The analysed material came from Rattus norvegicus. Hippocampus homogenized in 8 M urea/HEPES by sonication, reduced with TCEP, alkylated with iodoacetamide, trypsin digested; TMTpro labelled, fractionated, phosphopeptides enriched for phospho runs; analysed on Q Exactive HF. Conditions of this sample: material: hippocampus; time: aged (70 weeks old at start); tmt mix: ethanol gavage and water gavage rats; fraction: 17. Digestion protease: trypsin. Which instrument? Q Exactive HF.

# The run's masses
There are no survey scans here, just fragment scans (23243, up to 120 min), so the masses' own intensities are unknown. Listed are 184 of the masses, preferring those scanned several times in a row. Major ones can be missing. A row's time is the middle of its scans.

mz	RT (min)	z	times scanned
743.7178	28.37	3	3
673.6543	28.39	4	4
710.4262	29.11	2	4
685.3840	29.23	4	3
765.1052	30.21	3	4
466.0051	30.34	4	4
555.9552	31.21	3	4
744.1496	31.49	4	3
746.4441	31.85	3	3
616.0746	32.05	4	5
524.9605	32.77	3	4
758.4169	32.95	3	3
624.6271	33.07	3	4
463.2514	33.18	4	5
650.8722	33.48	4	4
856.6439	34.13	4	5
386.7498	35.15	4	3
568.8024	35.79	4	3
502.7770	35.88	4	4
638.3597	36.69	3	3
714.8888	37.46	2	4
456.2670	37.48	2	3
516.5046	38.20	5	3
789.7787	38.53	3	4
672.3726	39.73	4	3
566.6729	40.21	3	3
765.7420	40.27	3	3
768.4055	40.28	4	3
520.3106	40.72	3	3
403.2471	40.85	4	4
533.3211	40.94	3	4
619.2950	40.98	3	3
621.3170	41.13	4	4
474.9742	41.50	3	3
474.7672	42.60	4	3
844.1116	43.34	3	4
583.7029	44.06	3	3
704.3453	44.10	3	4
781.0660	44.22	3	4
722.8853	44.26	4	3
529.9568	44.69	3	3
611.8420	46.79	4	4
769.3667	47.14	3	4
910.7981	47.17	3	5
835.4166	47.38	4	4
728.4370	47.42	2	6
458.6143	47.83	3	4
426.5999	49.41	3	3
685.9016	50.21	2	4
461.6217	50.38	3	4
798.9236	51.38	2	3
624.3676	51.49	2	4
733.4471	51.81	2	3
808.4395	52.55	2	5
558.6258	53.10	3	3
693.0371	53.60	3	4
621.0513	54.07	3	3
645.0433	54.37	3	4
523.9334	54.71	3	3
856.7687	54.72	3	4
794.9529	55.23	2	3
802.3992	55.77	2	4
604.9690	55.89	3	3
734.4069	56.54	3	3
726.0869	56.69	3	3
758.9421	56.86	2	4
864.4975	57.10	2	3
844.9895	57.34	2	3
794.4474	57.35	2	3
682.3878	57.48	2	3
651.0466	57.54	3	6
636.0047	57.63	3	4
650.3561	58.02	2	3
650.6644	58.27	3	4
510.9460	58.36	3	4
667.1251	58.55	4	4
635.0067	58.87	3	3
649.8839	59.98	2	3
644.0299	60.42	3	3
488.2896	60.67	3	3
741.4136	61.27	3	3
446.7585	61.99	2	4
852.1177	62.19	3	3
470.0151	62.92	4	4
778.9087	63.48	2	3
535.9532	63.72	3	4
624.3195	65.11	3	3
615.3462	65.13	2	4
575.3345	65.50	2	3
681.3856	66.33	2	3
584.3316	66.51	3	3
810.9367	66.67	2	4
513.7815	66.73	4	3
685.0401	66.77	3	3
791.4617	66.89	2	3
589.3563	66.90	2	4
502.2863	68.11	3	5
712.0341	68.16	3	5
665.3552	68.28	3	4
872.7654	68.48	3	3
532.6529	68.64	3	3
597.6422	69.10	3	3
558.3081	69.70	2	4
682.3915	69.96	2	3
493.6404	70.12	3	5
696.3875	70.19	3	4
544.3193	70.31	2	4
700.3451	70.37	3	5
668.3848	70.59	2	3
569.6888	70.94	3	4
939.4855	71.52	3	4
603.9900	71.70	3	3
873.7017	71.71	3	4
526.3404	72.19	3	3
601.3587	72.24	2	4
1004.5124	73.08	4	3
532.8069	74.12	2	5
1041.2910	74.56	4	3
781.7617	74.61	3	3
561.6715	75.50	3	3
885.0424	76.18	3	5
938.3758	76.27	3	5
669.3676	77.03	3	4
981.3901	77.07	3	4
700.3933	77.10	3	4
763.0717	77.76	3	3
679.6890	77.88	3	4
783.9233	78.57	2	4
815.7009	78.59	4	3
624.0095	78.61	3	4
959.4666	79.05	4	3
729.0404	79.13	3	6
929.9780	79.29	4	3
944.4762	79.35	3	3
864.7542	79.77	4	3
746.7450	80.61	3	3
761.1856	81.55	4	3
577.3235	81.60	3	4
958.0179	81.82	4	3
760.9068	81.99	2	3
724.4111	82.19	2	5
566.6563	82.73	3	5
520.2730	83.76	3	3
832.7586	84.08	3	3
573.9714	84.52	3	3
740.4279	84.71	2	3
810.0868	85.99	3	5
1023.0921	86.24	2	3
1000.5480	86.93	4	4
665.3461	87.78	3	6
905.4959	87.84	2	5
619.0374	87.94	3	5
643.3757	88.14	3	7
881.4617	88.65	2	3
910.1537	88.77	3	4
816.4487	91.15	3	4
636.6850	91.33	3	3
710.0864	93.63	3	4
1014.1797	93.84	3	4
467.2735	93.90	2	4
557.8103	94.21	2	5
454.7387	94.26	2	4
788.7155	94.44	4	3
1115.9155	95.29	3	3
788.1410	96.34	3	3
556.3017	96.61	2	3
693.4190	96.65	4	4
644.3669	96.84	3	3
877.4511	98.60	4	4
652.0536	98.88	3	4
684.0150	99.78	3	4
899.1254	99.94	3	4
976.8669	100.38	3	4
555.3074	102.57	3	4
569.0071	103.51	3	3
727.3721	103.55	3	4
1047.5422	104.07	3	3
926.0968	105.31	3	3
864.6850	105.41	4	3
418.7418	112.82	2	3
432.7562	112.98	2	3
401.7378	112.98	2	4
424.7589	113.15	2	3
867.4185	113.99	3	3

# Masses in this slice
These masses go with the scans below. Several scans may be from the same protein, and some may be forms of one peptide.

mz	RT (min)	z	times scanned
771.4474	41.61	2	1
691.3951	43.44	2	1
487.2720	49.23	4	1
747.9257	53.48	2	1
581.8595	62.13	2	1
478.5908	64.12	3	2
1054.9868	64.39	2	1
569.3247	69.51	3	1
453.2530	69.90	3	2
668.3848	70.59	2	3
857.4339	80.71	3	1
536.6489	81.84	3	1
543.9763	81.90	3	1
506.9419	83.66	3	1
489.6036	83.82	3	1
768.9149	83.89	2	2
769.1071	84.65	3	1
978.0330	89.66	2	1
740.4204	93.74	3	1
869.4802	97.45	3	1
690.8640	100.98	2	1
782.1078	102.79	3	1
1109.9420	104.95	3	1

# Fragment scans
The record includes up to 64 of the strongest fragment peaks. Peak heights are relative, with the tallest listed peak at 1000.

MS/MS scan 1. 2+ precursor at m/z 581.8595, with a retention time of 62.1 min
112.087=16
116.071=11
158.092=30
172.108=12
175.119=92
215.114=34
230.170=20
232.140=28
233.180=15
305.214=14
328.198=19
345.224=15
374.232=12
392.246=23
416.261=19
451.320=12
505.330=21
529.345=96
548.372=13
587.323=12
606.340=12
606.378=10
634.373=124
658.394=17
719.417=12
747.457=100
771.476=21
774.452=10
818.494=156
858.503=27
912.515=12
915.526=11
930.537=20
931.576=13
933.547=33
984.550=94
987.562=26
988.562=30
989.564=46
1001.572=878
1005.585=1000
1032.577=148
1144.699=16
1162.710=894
Putative IDs:
1) (+304.21)-SLELAIGR, almost certain
Ion assignments:
imm(R-NH3)	112.09
y1-NH3	158.09
y1	175.12
y2-NH3	215.11
y2	232.14
tag ion	305.21
y3-NH3	328.20
y3	345.22
b1	392.25
y4	416.26
b2	505.33
y5	529.35
a3	606.38
b3	634.37
y6	658.39
b4	747.46
y7	771.48
b5	818.49
b6	931.58
p	1162.71

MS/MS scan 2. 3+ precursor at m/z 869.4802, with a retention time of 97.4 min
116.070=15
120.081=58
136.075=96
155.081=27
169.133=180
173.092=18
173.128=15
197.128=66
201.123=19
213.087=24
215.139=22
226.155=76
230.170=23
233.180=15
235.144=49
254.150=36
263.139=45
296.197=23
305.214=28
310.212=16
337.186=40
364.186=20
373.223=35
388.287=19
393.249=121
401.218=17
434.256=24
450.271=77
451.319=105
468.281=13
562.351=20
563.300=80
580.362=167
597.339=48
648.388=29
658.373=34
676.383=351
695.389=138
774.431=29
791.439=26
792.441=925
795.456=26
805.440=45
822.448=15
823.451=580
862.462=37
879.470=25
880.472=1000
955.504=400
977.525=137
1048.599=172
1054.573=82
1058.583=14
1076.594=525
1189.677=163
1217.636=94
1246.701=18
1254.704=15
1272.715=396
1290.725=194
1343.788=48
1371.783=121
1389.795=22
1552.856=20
Putative IDs:
1) (+304.21)-EEIFGPVLTVYVYPDEK(+304.21), almost certain
Ion assignments:
imm(F)	120.08
imm(Y)	136.08
internal-GP	155.08
internal-PV-CO	169.13
internal-TV-CO	173.13
internal-PV	197.13
internal-TV	201.12
internal-PD	213.09
internal-LT	215.14
internal-VY-CO	235.14
internal-GPV	254.15
internal-VY	263.14
tag ion	305.21
internal-PVL	310.21
internal-TVY	364.19
internal-FGPV	401.22
b1	434.26
y1	451.32
y2-H2O	562.35
b2	563.30
y2	580.36
a3	648.39
b3-H2O	658.37
b3	676.38
y3	695.39
y4-H2O	774.43
y4	792.44
a4	795.46
b4-H2O	805.44
b4	823.45
b5-H2O	862.46
b5	880.47
y5	955.50
b6	977.53
a7	1048.60
y6	1054.57
b7-H2O	1058.58
b7	1076.59
b8	1189.68
y7	1217.64
b9-H2O	1272.72
b9	1290.73
b10-H2O	1371.78
b10	1389.80
b11	1552.86

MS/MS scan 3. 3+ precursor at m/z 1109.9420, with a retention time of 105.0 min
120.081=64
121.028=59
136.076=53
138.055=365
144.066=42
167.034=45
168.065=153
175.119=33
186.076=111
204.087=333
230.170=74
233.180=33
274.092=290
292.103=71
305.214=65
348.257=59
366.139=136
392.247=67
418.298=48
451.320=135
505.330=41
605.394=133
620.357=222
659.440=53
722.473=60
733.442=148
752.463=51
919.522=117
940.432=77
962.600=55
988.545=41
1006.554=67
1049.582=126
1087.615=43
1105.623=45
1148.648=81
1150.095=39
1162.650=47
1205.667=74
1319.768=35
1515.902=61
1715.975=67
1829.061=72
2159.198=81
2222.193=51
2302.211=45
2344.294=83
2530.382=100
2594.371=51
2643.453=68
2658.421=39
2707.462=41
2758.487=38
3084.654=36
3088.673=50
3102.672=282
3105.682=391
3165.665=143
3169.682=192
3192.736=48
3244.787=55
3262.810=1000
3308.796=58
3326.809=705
Putative IDs:
1) (+304.21)-SIDIWSVGC(+57.02)ILAEM(+15.99)LSNRPIFPGK(+304.21), almost certain
Ion assignments:
imm(F)	120.08
tag ion	305.21
b1	392.25
y1	451.32
b2	505.33
y3	605.39
b3	620.36
b4	733.44
y4	752.46
b5	919.52
y6	962.60
b6-H2O	988.55
b6	1006.55
b7-H2O	1087.62
b7	1105.62
b8	1162.65
y9	1319.77
y11-CH4SO	1515.90
y13-CH4SO	1715.98
y14-CH4SO	1829.06
y17-CH4SO	2159.20
b18-CH4SO	2302.21

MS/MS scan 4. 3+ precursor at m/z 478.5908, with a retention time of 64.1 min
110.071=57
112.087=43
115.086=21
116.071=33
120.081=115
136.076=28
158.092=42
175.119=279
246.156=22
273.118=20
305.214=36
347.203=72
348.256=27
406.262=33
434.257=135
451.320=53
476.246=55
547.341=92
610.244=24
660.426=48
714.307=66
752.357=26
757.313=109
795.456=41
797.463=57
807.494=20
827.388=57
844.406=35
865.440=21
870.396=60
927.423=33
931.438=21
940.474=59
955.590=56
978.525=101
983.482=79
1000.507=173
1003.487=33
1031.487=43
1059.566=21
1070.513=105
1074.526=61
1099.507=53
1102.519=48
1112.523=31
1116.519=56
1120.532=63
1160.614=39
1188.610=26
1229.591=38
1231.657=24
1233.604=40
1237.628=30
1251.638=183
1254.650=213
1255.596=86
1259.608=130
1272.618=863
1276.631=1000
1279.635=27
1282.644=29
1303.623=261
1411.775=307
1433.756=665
Putative IDs:
1) (+304.21)-ELIFEETAR plus a sodium ion in place of a proton (+21.982 Da), site not determined, highly likely
Ion assignments:
imm(R-NH3)	112.09
imm(F)	120.08
y1-NH3	158.09
y1	175.12
y2	246.16
tag ion	305.21
y3	347.20
a1	406.26
b1	434.26
y4	476.25
b2	547.34
y5-NH3	610.24
b3	660.43
y6-NH3	757.31
b4	807.49
y7-NH3	870.40
y8-NH3	983.48
y8	1000.51
a7	1160.61
b7	1188.61
p	1433.76

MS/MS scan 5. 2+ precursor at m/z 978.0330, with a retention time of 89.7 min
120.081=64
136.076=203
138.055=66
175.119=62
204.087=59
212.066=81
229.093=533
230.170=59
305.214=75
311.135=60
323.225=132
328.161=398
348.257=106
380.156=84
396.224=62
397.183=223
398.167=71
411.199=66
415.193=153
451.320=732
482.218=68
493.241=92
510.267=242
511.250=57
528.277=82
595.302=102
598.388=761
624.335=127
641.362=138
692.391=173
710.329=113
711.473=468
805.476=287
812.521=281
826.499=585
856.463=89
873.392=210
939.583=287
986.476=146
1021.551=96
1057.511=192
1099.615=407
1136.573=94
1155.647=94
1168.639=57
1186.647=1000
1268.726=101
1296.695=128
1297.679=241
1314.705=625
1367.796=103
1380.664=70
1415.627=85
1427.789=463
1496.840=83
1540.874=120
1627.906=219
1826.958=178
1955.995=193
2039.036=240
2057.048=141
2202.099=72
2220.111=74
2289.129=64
Putative IDs:
1) NNVSLLQSC(+57.02)IDLFK(+304.21), almost certain
Ion assignments:
imm(F)	120.08
b2-NH3	212.07
b2	229.09
tag ion	305.21
b3-NH3	311.14
b3	328.16
b4-H2O	397.18
b4-NH3	398.17
b4	415.19
y1	451.32
b5-H2O	510.27
b5-NH3	511.25
b5	528.28
y2	598.39
b6-NH3	624.34
b6	641.36
y3	711.47
y4	826.50
y5	939.58
y6	1099.62
y7-H2O	1168.64
y7	1186.65
y8-H2O	1296.70
y8-NH3	1297.68
y8	1314.71
y9	1427.79
y10	1540.87
y11	1627.91

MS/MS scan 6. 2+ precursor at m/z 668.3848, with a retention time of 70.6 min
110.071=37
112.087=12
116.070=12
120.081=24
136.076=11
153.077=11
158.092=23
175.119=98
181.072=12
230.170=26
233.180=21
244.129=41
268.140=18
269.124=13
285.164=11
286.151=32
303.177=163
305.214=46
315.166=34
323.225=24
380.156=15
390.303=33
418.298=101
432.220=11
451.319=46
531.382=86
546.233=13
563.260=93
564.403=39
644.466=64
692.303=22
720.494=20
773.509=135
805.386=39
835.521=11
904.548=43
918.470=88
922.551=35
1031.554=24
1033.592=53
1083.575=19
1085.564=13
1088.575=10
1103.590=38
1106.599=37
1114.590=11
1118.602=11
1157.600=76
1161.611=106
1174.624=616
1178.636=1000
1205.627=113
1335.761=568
Putative IDs:
1) (+304.21)-LLIEMEQR, almost certain
Ion assignments:
imm(R-NH3)	112.09
y1-NH3	158.09
y1	175.12
y2-NH3	286.15
y2	303.18
tag ion	305.21
a1	390.30
b1	418.30
y3	432.22
b2	531.38
y4-NH3	546.23
y4	563.26
b3	644.47
y5	692.30
b4	773.51
y6	805.39
b5	904.55
y7	918.47
b6	1033.59
p	1335.76

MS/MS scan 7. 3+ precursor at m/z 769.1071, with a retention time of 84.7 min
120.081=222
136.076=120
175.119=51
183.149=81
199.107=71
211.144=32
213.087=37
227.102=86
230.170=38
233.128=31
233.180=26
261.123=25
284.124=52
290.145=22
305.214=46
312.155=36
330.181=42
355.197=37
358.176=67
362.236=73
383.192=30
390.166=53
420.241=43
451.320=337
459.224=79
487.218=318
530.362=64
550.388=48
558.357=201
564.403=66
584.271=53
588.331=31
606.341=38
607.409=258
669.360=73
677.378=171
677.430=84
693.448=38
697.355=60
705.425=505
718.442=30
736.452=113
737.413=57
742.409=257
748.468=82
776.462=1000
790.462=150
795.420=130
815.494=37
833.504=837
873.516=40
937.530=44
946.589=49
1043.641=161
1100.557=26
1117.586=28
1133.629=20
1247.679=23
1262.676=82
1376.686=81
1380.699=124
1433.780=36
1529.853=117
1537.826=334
Putative IDs:
1) (+304.21)-GPVFAPPYEPLPEGVK(+304.21), almost certain
Ion assignments:
imm(F)	120.08
imm(Y)	136.08
internal-PL-CO	183.15
internal-EP-CO	199.11
internal-PL	211.14
internal-EP	227.10
internal-PY-CO	233.13
internal-PY	261.12
internal-PEG	284.12
tag ion	305.21
internal-PPY	358.18
b1	362.24
internal-PEGV	383.19
internal-PYE	390.17
y1	451.32
internal-PPYE	487.22
a3	530.36
y2	550.39
b3	558.36
internal-PPYEP	584.27
y3	607.41
a4	677.43
internal-PPYEPL	697.36
b4	705.43
y4-H2O	718.44
y4	736.45
a5	748.47
b5	776.46
y5-H2O	815.49
y5	833.50
b6	873.52
y6	946.59
y7	1043.64
b8	1133.63
b9	1262.68
y11	1529.85
Apparently also in the isolation window: (+304.21)-DLFDPIIEDR, charge 2, m/z 768.91; its peaks: y1 175.12, y2 290.15, y6 742.41, b4 795.42, y9 1117.59, b8 1247.68

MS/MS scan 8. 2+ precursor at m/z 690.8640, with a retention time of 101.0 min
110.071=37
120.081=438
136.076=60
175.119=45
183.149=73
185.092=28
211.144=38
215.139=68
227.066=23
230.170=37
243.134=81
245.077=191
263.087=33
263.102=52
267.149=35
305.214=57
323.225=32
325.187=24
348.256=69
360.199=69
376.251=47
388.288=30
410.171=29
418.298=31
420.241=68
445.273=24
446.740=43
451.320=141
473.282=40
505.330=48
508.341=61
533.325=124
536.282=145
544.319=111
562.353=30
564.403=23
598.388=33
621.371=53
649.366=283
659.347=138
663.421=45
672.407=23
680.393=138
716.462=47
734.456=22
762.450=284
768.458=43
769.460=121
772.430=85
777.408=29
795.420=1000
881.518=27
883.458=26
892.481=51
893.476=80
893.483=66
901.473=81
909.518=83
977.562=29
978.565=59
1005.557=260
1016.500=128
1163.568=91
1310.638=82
Putative IDs:
1) (+304.21)-DLFDPIIED, almost certain
Ion assignments:
imm(F)	120.08
internal-PI-CO	183.15
internal-PI	211.14
internal-IE-CO	215.14
internal-IE	243.13
y2-H2O	245.08
y2	263.09
internal-FD	263.10
tag ion	305.21
b1	420.24
a2	505.33
b2	533.33
b3	680.39
b4-H2O	777.41
b4	795.42
b5	892.48
a6	977.56
b6	1005.56

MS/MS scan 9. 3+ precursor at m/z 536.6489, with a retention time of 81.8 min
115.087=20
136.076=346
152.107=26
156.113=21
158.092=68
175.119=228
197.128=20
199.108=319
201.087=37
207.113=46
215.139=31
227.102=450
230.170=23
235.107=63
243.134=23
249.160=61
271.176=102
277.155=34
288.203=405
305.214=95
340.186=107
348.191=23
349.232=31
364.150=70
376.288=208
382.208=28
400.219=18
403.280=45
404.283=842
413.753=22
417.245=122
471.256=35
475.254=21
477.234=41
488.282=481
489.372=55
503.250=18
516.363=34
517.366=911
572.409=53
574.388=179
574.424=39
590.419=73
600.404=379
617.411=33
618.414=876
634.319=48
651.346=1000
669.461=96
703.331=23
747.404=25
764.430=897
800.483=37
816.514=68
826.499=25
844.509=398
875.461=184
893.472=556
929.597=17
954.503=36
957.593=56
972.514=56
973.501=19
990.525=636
Putative IDs:
1) (+304.21)-VLTPELYAELR, almost certain
Ion assignments:
imm(Y)	136.08
y1-NH3	158.09
y1	175.12
internal-LT-H2O	197.13
internal-TP	199.11
internal-AE	201.09
internal-YA-CO	207.11
internal-LT	215.14
internal-PE	227.10
internal-YA	235.11
internal-EL	243.13
internal-LY-CO	249.16
y2-NH3	271.18
internal-LY	277.16
y2	288.20
tag ion	305.21
internal-PEL	340.19
internal-LYA	348.19
internal-YAE	364.15
a1	376.29
y3-NH3	400.22
b1	404.28
y3	417.25
y4-NH3	471.26
internal-ELYA	477.23
y4	488.28
a2	489.37
internal-PELY	503.25
b2	517.37
a3	590.42
b3-H2O	600.40
b3	618.41
y5-NH3	634.32
y5	651.35
internal-PELYAE	703.33
y6-NH3	747.40
y6	764.43
a5	816.51
b5-H2O	826.50
b5	844.51
y7-H2O	875.46
y7	893.47
a6	929.60
b6	957.59
y8-H2O	972.51
y8-NH3	973.50
y8	990.53

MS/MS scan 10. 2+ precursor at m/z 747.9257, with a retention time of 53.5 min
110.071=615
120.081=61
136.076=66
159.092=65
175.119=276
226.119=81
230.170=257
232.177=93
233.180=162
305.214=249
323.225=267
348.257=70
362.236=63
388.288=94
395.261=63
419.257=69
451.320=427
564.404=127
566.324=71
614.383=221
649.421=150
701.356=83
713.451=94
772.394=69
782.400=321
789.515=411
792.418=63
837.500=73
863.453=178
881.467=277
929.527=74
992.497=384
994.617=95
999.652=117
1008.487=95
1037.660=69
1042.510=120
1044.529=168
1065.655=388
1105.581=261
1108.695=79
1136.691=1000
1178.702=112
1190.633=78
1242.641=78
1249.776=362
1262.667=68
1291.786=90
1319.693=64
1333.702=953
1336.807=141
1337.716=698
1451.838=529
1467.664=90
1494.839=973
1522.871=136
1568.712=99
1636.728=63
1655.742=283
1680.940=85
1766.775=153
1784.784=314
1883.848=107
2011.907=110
Putative IDs:
1) (+304.21)-GGFSEVYK(+304.21), almost certain
Ion assignments:
imm(F)	120.08
imm(Y)	136.08
tag ion	305.21
b1	362.24
b2	419.26
y1	451.32
b3	566.32
y2	614.38
y3	713.45
b5	782.40
b6-H2O	863.45
b6	881.47
y5	929.53
b7	1044.53
p	1494.84

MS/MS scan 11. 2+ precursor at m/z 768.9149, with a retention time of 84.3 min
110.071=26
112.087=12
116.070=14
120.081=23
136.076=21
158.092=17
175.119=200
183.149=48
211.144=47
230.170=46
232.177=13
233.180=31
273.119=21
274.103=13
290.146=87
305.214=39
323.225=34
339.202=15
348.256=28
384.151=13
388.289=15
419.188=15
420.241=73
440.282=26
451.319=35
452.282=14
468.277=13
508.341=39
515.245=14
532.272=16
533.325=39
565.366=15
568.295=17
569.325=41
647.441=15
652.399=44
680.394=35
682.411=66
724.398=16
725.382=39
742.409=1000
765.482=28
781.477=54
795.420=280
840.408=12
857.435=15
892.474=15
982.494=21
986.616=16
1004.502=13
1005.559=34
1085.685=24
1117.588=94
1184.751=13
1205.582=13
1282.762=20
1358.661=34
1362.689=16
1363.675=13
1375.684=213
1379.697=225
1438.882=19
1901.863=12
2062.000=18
Relative to scan 8, the neutral mass is about 156.10 Da heavier. Shared peaks include that scan's b1, b2, b3, b4, b5 and b6. Shifted by that mass: that scan's y2 to 419.19 (y3 here).
Putative IDs:
1) (+304.21)-DLFDPIIEDR, almost certain
Ion assignments:
imm(R-NH3)	112.09
imm(F)	120.08
y1-NH3	158.09
y1	175.12
internal-PI-CO	183.15
internal-PI	211.14
y2-NH3	273.12
y2	290.15
tag ion	305.21
y3	419.19
b1	420.24
y4-NH3	515.25
y4	532.27
b2	533.33
internal-PIIED	568.30
a3	652.40
b3	680.39
y6-H2O	724.40
y6-NH3	725.38
y6	742.41
b4	795.42
y7-NH3	840.41
y7	857.44
b5	892.47
y8	1004.50
b6	1005.56
y9	1117.59

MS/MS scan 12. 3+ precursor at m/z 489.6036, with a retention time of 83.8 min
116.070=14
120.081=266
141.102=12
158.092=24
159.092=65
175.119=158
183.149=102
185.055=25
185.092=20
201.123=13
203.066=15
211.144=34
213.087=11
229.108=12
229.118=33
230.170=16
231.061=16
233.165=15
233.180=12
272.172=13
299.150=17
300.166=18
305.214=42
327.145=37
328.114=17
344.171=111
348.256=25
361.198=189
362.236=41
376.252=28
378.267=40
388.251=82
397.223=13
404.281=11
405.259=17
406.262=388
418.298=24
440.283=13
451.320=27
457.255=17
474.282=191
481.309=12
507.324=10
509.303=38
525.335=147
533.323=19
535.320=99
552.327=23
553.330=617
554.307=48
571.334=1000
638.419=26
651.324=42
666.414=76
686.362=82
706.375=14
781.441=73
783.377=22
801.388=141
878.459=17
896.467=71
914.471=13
Putative IDs:
1) (+304.21)-TFLDDPIWR, almost certain
Ion assignments:
imm(F)	120.08
y1-NH3	158.09
imm(W)	159.09
y1	175.12
internal-PI-CO	183.15
internal-DP-CO	185.09
internal-LD-CO	201.12
internal-DD-CO	203.07
internal-PI	211.14
internal-DP	213.09
internal-LD	229.12
internal-DD	231.06
tag ion	305.21
internal-DDP	328.11
y2-NH3	344.17
y2	361.20
a1	378.27
internal-PIW	397.22
b1	406.26
y3-NH3	457.26
y3	474.28
a2	525.34
b2-H2O	535.32
b2	553.33
y4-NH3	554.31
y4	571.33
a3	638.42
b3	666.41
y5	686.36
b4	781.44
y6-H2O	783.38
y6	801.39
b5-H2O	878.46
b5	896.47
y7	914.47

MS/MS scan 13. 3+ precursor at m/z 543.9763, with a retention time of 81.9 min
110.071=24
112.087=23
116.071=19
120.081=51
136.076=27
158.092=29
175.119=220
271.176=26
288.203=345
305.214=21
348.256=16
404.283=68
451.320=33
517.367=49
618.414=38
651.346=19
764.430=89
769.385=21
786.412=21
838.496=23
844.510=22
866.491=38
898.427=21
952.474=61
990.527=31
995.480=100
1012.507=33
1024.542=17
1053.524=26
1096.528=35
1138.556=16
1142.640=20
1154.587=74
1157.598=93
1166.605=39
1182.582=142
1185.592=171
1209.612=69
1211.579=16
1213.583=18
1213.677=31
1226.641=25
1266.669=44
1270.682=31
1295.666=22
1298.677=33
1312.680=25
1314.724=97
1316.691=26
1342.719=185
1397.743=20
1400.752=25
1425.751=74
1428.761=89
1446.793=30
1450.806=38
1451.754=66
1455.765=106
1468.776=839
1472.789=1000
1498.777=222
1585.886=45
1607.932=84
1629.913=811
Relative to scan 9, this peptide measures about 21.98 Da heavier. Recurring here: that scan's b1, b2, b3, y1, y2, y5 and y6. Shifted by that mass: that scan's b5 to 866.49, y8 to 1012.51.
Putative IDs:
1) (+304.21)-VLTPELYAELR plus a sodium ion in place of a proton (+21.982 Da), site not determined, highly likely
Ion assignments:
imm(R-NH3)	112.09
imm(Y)	136.08
y1-NH3	158.09
y1	175.12
y2-NH3	271.18
y2	288.20
tag ion	305.21
b1	404.28
b2	517.37
b3	618.41
y5	651.35
y6	764.43
a5	838.50
b5	866.49
y7-NH3	898.43
y8-NH3	995.48
y8	1012.51
y9-NH3	1096.53
b7	1142.64
y10-NH3	1209.61
b8	1213.68
y10	1226.64
a9	1314.72
b9	1342.72
p	1629.91

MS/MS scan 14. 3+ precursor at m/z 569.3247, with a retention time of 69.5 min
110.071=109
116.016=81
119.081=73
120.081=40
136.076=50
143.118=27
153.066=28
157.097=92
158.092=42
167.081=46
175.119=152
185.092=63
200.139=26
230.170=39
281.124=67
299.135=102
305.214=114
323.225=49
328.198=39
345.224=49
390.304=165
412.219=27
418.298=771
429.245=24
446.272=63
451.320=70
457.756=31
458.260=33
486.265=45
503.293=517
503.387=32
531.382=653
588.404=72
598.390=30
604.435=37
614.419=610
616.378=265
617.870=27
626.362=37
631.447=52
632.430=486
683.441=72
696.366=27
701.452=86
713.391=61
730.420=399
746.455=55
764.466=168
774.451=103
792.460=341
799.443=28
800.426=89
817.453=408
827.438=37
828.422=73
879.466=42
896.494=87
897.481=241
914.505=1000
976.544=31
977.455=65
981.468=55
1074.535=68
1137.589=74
Putative IDs:
1) (+304.21)-ILTC(+57.02)PSNLGTGLR, almost certain
Ion assignments:
internal-PS-CO	157.10
y1-NH3	158.09
internal-PS-H2O	167.08
y1	175.12
internal-PS	185.09
internal-PSN-H2O	281.12
internal-PSN	299.14
tag ion	305.21
y3-NH3	328.20
y3	345.22
a1	390.30
internal-PSNL	412.22
b1	418.30
y4-NH3	429.25
y4	446.27
y9²⁺	457.76
y9²⁺+i	458.26
y5-NH3	486.27
y5	503.29
a2	503.39
b2	531.38
a3	604.44
b3-H2O	614.42
y6	616.38
b3	632.43
y7-NH3	713.39
y7	730.42
a4	764.47
b4-H2O	774.45
b4	792.46
y8-H2O	799.44
y8-NH3	800.43
y8	817.45
y9-H2O	896.49
y9-NH3	897.48
y9	914.51
b6	976.54
y10	1074.54

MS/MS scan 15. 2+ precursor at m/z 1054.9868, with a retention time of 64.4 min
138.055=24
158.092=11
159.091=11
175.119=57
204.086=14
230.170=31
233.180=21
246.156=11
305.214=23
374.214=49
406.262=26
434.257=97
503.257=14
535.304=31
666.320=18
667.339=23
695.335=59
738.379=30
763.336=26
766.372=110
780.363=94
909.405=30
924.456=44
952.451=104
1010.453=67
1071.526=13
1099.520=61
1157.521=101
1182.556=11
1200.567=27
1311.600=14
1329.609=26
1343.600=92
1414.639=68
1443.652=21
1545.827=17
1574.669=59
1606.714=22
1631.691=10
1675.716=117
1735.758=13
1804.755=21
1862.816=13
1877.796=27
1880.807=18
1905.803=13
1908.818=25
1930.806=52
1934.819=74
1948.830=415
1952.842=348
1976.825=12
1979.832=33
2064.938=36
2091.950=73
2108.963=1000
Putative IDs:
1) (+304.21)-ETC(+57.02)AWFTENYEQAR, almost certain
Ion assignments:
y1-NH3	158.09
imm(W)	159.09
y1	175.12
y2	246.16
tag ion	305.21
y3	374.21
a1	406.26
b1	434.26
y4	503.26
b2	535.30
y5	666.32
a3	667.34
b3	695.34
a4	738.38
y6-NH3	763.34
b4	766.37
y6	780.36
y7	909.41
a5	924.46
b5	952.45
y8	1010.45
a6	1071.53
b6	1099.52
y9	1157.52
b7-H2O	1182.56
b7	1200.57
b8-H2O	1311.60
b8	1329.61
y10	1343.60
y11	1414.64
b9	1443.65
y12	1574.67
b10	1606.71
y13	1675.72
b11	1735.76
p	2108.96

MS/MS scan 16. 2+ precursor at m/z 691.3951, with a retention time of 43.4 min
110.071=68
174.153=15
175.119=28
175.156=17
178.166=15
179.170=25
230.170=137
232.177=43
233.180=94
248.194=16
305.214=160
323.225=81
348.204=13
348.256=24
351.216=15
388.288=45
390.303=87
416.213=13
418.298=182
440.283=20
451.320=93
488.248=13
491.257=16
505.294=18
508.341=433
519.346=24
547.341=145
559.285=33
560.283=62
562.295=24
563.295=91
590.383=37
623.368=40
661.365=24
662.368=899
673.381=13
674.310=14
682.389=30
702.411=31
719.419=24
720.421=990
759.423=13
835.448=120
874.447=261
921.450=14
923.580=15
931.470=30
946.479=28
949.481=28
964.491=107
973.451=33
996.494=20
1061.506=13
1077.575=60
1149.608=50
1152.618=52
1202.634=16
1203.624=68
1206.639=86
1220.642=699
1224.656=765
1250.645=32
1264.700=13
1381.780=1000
Putative IDs:
1) (+304.21)-LEDPDGK(+304.21), almost certain
Ion assignments:
tag ion	305.21
a1	390.30
b1	418.30
y1	451.32
y2	508.34
a2	519.35
b2	547.34
y3	623.37
b3	662.37
p-H2O²⁺	682.39
y4-H2O	702.41
y4	720.42
b4	759.42
y5	835.45
b5	874.45
b6	931.47
y6-H2O	946.48
y6	964.49
p	1381.78

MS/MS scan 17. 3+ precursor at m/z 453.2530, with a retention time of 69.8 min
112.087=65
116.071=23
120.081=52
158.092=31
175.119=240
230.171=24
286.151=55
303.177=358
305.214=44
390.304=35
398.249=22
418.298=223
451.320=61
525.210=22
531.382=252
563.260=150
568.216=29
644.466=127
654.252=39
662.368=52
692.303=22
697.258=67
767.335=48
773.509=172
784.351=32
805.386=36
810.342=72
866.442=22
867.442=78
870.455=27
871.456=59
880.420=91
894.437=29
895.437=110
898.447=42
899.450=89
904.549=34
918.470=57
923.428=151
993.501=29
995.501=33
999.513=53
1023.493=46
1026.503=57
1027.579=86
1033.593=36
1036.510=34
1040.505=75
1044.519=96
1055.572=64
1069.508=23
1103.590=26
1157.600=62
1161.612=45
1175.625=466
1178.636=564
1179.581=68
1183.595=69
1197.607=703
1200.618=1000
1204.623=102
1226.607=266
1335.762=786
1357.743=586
Relative to scan 6, the neutral mass is about 21.98 Da heavier. The peaks in common include scan 6's b1, b2, b3, y1, y2 and y4. Shifted by that mass: that scan's b6 to 1055.57.
Putative IDs:
1) (+304.21)-LLIEMEQR plus a sodium ion in place of a proton (+21.982 Da), site not determined, highly likely
Ion assignments:
imm(R-NH3)	112.09
y1-NH3	158.09
y1	175.12
y2-NH3	286.15
y2	303.18
tag ion	305.21
a1	390.30
b1	418.30
b2	531.38
y4	563.26
b3	644.47
y5-NH3	697.26
y6-NH3	810.34
y7-NH3	923.43
a6	1027.58
b6	1055.57
p	1357.74

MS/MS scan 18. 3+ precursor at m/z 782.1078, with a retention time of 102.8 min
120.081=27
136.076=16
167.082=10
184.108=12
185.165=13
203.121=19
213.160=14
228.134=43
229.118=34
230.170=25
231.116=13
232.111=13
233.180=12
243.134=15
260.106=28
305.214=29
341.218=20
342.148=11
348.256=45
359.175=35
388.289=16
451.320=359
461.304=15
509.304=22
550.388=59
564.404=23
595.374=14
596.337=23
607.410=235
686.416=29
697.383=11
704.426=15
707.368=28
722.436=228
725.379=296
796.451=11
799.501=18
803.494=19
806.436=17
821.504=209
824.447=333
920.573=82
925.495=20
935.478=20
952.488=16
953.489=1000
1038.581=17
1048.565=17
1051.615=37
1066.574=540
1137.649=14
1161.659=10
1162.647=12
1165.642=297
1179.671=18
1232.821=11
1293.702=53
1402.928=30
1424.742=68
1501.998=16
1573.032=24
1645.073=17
Putative IDs:
1) (+304.21)-GFSEVELVQMVVDGVK(+304.21), almost certain
Ion assignments:
imm(F)	120.08
internal-LV-CO	185.17
internal-MV-CO	203.12
internal-LV	213.16
internal-VQ	228.13
internal-EV	229.12
internal-MV	231.12
internal-QM-CO	232.11
internal-EL	243.13
internal-QM	260.11
tag ion	305.21
internal-LVQ	341.22
internal-VQM	359.18
y1	451.32
b2	509.30
y2	550.39
b3	596.34
y3	607.41
a4	697.38
y4-H2O	704.43
b4-H2O	707.37
y4	722.44
b4	725.38
a5	796.45
y5-H2O	803.49
b5-H2O	806.44
y5	821.50
b5	824.45
y6	920.57
a6	925.50
b6-H2O	935.48
b6	953.49
a7	1038.58
b7-H2O	1048.57
y7	1051.62
b7	1066.57
a8	1137.65
y8-H2O	1161.66
y8-NH3	1162.65
b8	1165.64
y8	1179.67
b9	1293.70
b10	1424.74

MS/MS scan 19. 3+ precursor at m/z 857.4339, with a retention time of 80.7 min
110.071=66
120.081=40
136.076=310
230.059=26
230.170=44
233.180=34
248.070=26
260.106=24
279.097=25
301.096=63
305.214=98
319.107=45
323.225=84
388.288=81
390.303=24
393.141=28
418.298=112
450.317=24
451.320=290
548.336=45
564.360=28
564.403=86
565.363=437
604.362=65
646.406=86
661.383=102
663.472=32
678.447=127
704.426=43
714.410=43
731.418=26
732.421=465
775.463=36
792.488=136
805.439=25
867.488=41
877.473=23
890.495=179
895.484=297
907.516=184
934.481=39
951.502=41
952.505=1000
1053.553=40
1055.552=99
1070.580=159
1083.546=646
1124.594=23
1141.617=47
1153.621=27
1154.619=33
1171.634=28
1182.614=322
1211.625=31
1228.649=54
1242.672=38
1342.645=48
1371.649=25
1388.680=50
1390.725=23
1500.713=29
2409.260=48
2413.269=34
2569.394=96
Putative IDs:
1) (+304.21)-IGEGAYGMVC(+57.02)SAYDNLNK(+304.21), almost certain
Ion assignments:
imm(Y)	136.08
internal-C(+57.02)S-H2O	230.06
internal-C(+57.02)S	248.07
internal-VC(+57.02)	260.11
internal-YD	279.10
internal-C(+57.02)SA-H2O	301.10
tag ion	305.21
internal-C(+57.02)SA	319.11
a1	390.30
internal-YDN	393.14
b1	418.30
y1	451.32
y2-NH3	548.34
y2	565.36
b3	604.36
b4	661.38
y3	678.45
a5	704.43
b5-H2O	714.41
b5	732.42
y4-NH3	775.46
y4	792.49
a6	867.49
b6-H2O	877.47
y5-NH3	890.50
b6	895.48
y5	907.52
b7	952.51
y6-NH3	1053.55
a8	1055.55
y6	1070.58
b8	1083.55
y7-NH3	1124.59
y7	1141.62
a9	1154.62
b9	1182.61
y8-NH3	1211.63
y8	1228.65
b10	1342.65
y9-NH3	1371.65
y9	1388.68
b12	1500.71

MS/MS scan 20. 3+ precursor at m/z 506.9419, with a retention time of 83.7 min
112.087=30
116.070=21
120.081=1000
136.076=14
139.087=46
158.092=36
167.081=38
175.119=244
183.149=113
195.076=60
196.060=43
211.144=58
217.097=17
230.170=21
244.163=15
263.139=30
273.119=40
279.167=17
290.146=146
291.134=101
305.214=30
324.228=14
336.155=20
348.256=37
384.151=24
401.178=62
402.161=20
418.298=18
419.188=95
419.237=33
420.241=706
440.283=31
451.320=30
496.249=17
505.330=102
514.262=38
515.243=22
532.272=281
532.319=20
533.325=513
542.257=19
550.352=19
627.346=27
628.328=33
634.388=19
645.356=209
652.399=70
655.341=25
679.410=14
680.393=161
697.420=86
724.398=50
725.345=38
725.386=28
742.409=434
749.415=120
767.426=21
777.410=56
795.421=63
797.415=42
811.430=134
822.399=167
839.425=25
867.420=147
Relative to scan 11, the neutral mass is about 18.01 Da lighter. Recurring here: scan 11's b1, b2, b3, y1, y2, y3, y4 and y6. Shifted by that mass: that scan's b4 to 777.41, y7 to 839.43.
Putative IDs:
1) (+304.21)-DLFD(-18.01)PIIEDR, highly likely
Ion assignments:
imm(R-NH3)	112.09
imm(F)	120.08
y1-NH3	158.09
internal-D(-18.01)P-CO	167.08
y1	175.12
internal-PI-CO	183.15
internal-D(-18.01)P	195.08
internal-PI	211.14
y2-NH3	273.12
y2	290.15
tag ion	305.21
internal-PII	324.23
y3-H2O	401.18
y3-NH3	402.16
y3	419.19
b1	420.24
a2	505.33
y4-H2O	514.26
y4-NH3	515.24
y4	532.27
b2	533.33
y5-H2O	627.35
y5-NH3	628.33
y5	645.36
a3	652.40
b3	680.39
y6-H2O	724.40
y6-NH3	725.39
y6	742.41
a4	749.42
b4	777.41
y7-NH3	822.40
y7	839.43

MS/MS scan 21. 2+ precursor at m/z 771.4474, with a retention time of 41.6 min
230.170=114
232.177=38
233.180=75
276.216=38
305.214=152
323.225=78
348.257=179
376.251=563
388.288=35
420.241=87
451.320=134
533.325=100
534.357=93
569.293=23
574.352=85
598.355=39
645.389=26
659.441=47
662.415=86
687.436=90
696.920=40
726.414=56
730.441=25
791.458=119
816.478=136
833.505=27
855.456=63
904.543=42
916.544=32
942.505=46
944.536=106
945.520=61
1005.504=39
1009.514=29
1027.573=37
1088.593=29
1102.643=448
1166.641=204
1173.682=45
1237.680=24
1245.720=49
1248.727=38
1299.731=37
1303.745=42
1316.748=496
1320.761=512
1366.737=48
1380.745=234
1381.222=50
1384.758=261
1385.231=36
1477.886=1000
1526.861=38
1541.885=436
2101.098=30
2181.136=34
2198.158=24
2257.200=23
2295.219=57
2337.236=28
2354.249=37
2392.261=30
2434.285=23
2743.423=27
Putative IDs:
1) (+304.21)-APTIEQM(+15.99)K(+304.21), almost certain
Ion assignments:
tag ion	305.21
a1	348.26
b1	376.25
y1	451.32
y2-CH4SO	534.36
internal-PTIEQ	569.29
b3	574.35
y2	598.36
a4	659.44
y3-CH4SO	662.42
b4	687.44
y3	726.41
y4-CH4SO	791.46
b5	816.48
y4	855.46
y5-CH4SO	904.54
a6	916.54
b6	944.54
b7-CH4SO	1027.57
y7-CH4SO	1102.64
y7	1166.64
p	1541.89

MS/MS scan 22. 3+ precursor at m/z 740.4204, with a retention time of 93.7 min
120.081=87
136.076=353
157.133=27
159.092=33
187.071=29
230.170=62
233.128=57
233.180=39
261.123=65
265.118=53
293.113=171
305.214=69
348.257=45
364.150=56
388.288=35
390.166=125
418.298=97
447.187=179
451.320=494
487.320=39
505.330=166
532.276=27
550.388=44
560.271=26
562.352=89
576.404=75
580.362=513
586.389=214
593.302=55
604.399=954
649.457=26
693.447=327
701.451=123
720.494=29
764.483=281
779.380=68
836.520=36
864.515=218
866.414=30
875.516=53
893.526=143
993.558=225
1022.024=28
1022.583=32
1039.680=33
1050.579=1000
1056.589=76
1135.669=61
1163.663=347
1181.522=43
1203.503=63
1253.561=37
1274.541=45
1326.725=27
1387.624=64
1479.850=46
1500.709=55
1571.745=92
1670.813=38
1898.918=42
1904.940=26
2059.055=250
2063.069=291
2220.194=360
Putative IDs:
1) (+304.21)-LSVPYEGLYEALEK(+304.21), almost certain
Ion assignments:
imm(Y)	136.08
internal-EG	187.07
internal-PY-CO	233.13
internal-PY	261.12
internal-YE-CO	265.12
internal-YE	293.11
tag ion	305.21
internal-YEA	364.15
internal-PYE	390.17
b1	418.30
internal-PYEG	447.19
y1	451.32
b2-H2O	487.32
b2	505.33
internal-PYEGL	560.27
y2-H2O	562.35
a3	576.40
y2	580.36
b3-H2O	586.39
b3	604.40
y3	693.45
b4	701.45
y4	764.48
a5	836.52
b5	864.52
y5-H2O	875.52
y5	893.53
b6	993.56
a7	1022.58
b7	1050.58
y6	1056.59
a8	1135.67
b8	1163.66
b9	1326.73

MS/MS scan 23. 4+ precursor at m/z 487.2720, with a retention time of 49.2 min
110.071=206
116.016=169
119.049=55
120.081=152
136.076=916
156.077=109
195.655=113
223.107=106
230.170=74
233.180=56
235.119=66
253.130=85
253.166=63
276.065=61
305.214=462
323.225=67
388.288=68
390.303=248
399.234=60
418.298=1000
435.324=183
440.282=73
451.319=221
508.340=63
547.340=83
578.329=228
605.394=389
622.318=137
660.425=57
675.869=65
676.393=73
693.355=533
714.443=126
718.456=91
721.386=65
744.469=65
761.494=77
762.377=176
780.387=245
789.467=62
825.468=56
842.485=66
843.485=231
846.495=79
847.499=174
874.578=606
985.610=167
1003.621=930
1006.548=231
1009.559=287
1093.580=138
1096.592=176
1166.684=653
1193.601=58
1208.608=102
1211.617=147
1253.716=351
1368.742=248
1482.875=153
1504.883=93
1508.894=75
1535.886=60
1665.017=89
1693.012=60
Putative IDs:
1) (+304.21)-LC(+57.02)DSYEIRPGK(+304.21), almost certain
Ion assignments:
imm(Y)	136.08
internal-C(+57.02)D	276.07
tag ion	305.21
a1	390.30
internal-EIR	399.23
b1	418.30
y1	451.32
y2	508.34
b2	578.33
y3	605.39
y9-H2O²⁺	675.87
b3	693.36
y4-NH3	744.47
y4	761.49
b4-H2O	762.38
b4	780.39
y5	874.58
y6-H2O	985.61
y6	1003.62
y7	1166.68
y8	1253.72
y9	1368.74

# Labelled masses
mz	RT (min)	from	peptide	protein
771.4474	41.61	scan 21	(+304.21)-APTIEQM(+15.99)K(+304.21)	Mapk1
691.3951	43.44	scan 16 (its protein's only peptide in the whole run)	(+304.21)-LEDPDGK(+304.21)	Gata1 (or a close relative) (rests on one peptide)
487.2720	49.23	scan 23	(+304.21)-LC(+57.02)DSYEIRPGK(+304.21)	Hnrnpr
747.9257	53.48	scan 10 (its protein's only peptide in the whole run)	(+304.21)-GGFSEVYK(+304.21)	Tlk2 (rests on one peptide)
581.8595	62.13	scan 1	(+304.21)-SLELAIGR	a variant or close relative of Cyfip2
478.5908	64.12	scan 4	(+304.21)-ELIFEETAR, carrying a sodium ion in place of a proton (+21.982 Da) at an undetermined site	Mapk1
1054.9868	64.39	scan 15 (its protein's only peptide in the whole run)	(+304.21)-ETC(+57.02)AWFTENYEQAR	Gfus (rests on one peptide)
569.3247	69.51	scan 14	(+304.21)-ILTC(+57.02)PSNLGTGLR	Ckb (or a close relative)
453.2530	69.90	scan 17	(+304.21)-LLIEMEQR and a sodium ion in place of a proton (+21.982 Da), position not fixed by the fragments	Ckb
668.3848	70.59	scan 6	(+304.21)-LLIEMEQR	Ckb
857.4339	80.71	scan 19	(+304.21)-IGEGAYGMVC(+57.02)SAYDNLNK(+304.21)	Mapk1
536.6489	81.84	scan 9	(+304.21)-VLTPELYAELR	Ckb
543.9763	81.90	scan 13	(+304.21)-VLTPELYAELR with a sodium ion in place of a proton (+21.982 Da); the site is not settled	Ckb
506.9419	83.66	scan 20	(+304.21)-DLFD(-18.01)PIIEDR	Ckb
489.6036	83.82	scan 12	(+304.21)-TFLDDPIWR	a variant or close relative of Cyfip2
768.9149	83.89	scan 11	(+304.21)-DLFDPIIEDR	Ckb
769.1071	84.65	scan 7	(+304.21)-GPVFAPPYEPLPEGVK(+304.21)	Top1
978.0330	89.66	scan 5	NNVSLLQSC(+57.02)IDLFK(+304.21)	Snx5
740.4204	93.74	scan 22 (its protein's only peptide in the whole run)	(+304.21)-LSVPYEGLYEALEK(+304.21)	Pcsk1 (rests on one peptide)
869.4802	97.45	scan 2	(+304.21)-EEIFGPVLTVYVYPDEK(+304.21)	Aldh4a1
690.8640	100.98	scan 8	(+304.21)-DLFDPIIED	Ckb
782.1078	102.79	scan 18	(+304.21)-GFSEVELVQMVVDGVK(+304.21)	Ckb
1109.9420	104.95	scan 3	(+304.21)-SIDIWSVGC(+57.02)ILAEM(+15.99)LSNRPIFPGK(+304.21)	Mapk1 (or a close relative)

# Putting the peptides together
- Scans 1 and 12: 2 peptides of Cytoplasmic FMR1-interacting protein (Cyfip2, D3ZX82) or of its close relatives.
- Scans 3, 4, 19 and 21: 4 peptides of Mitogen-activated protein kinase 1 (Mapk1, P63086). These scans cover residues 29-46, 90-97, 206-229 and 343-351 of its 358 residues. 1 of the peptides could also come from a close relative.
- Scans 6, 8, 9, 11, 13, 14, 17, 18 and 20: 6 peptides of Creatine kinase B-type (Ckb, P07335). These scans cover residues 33-43, 87-96, 280-292 and 343-366 of its 381 residues. 1 of the peptides could also come from a close relative.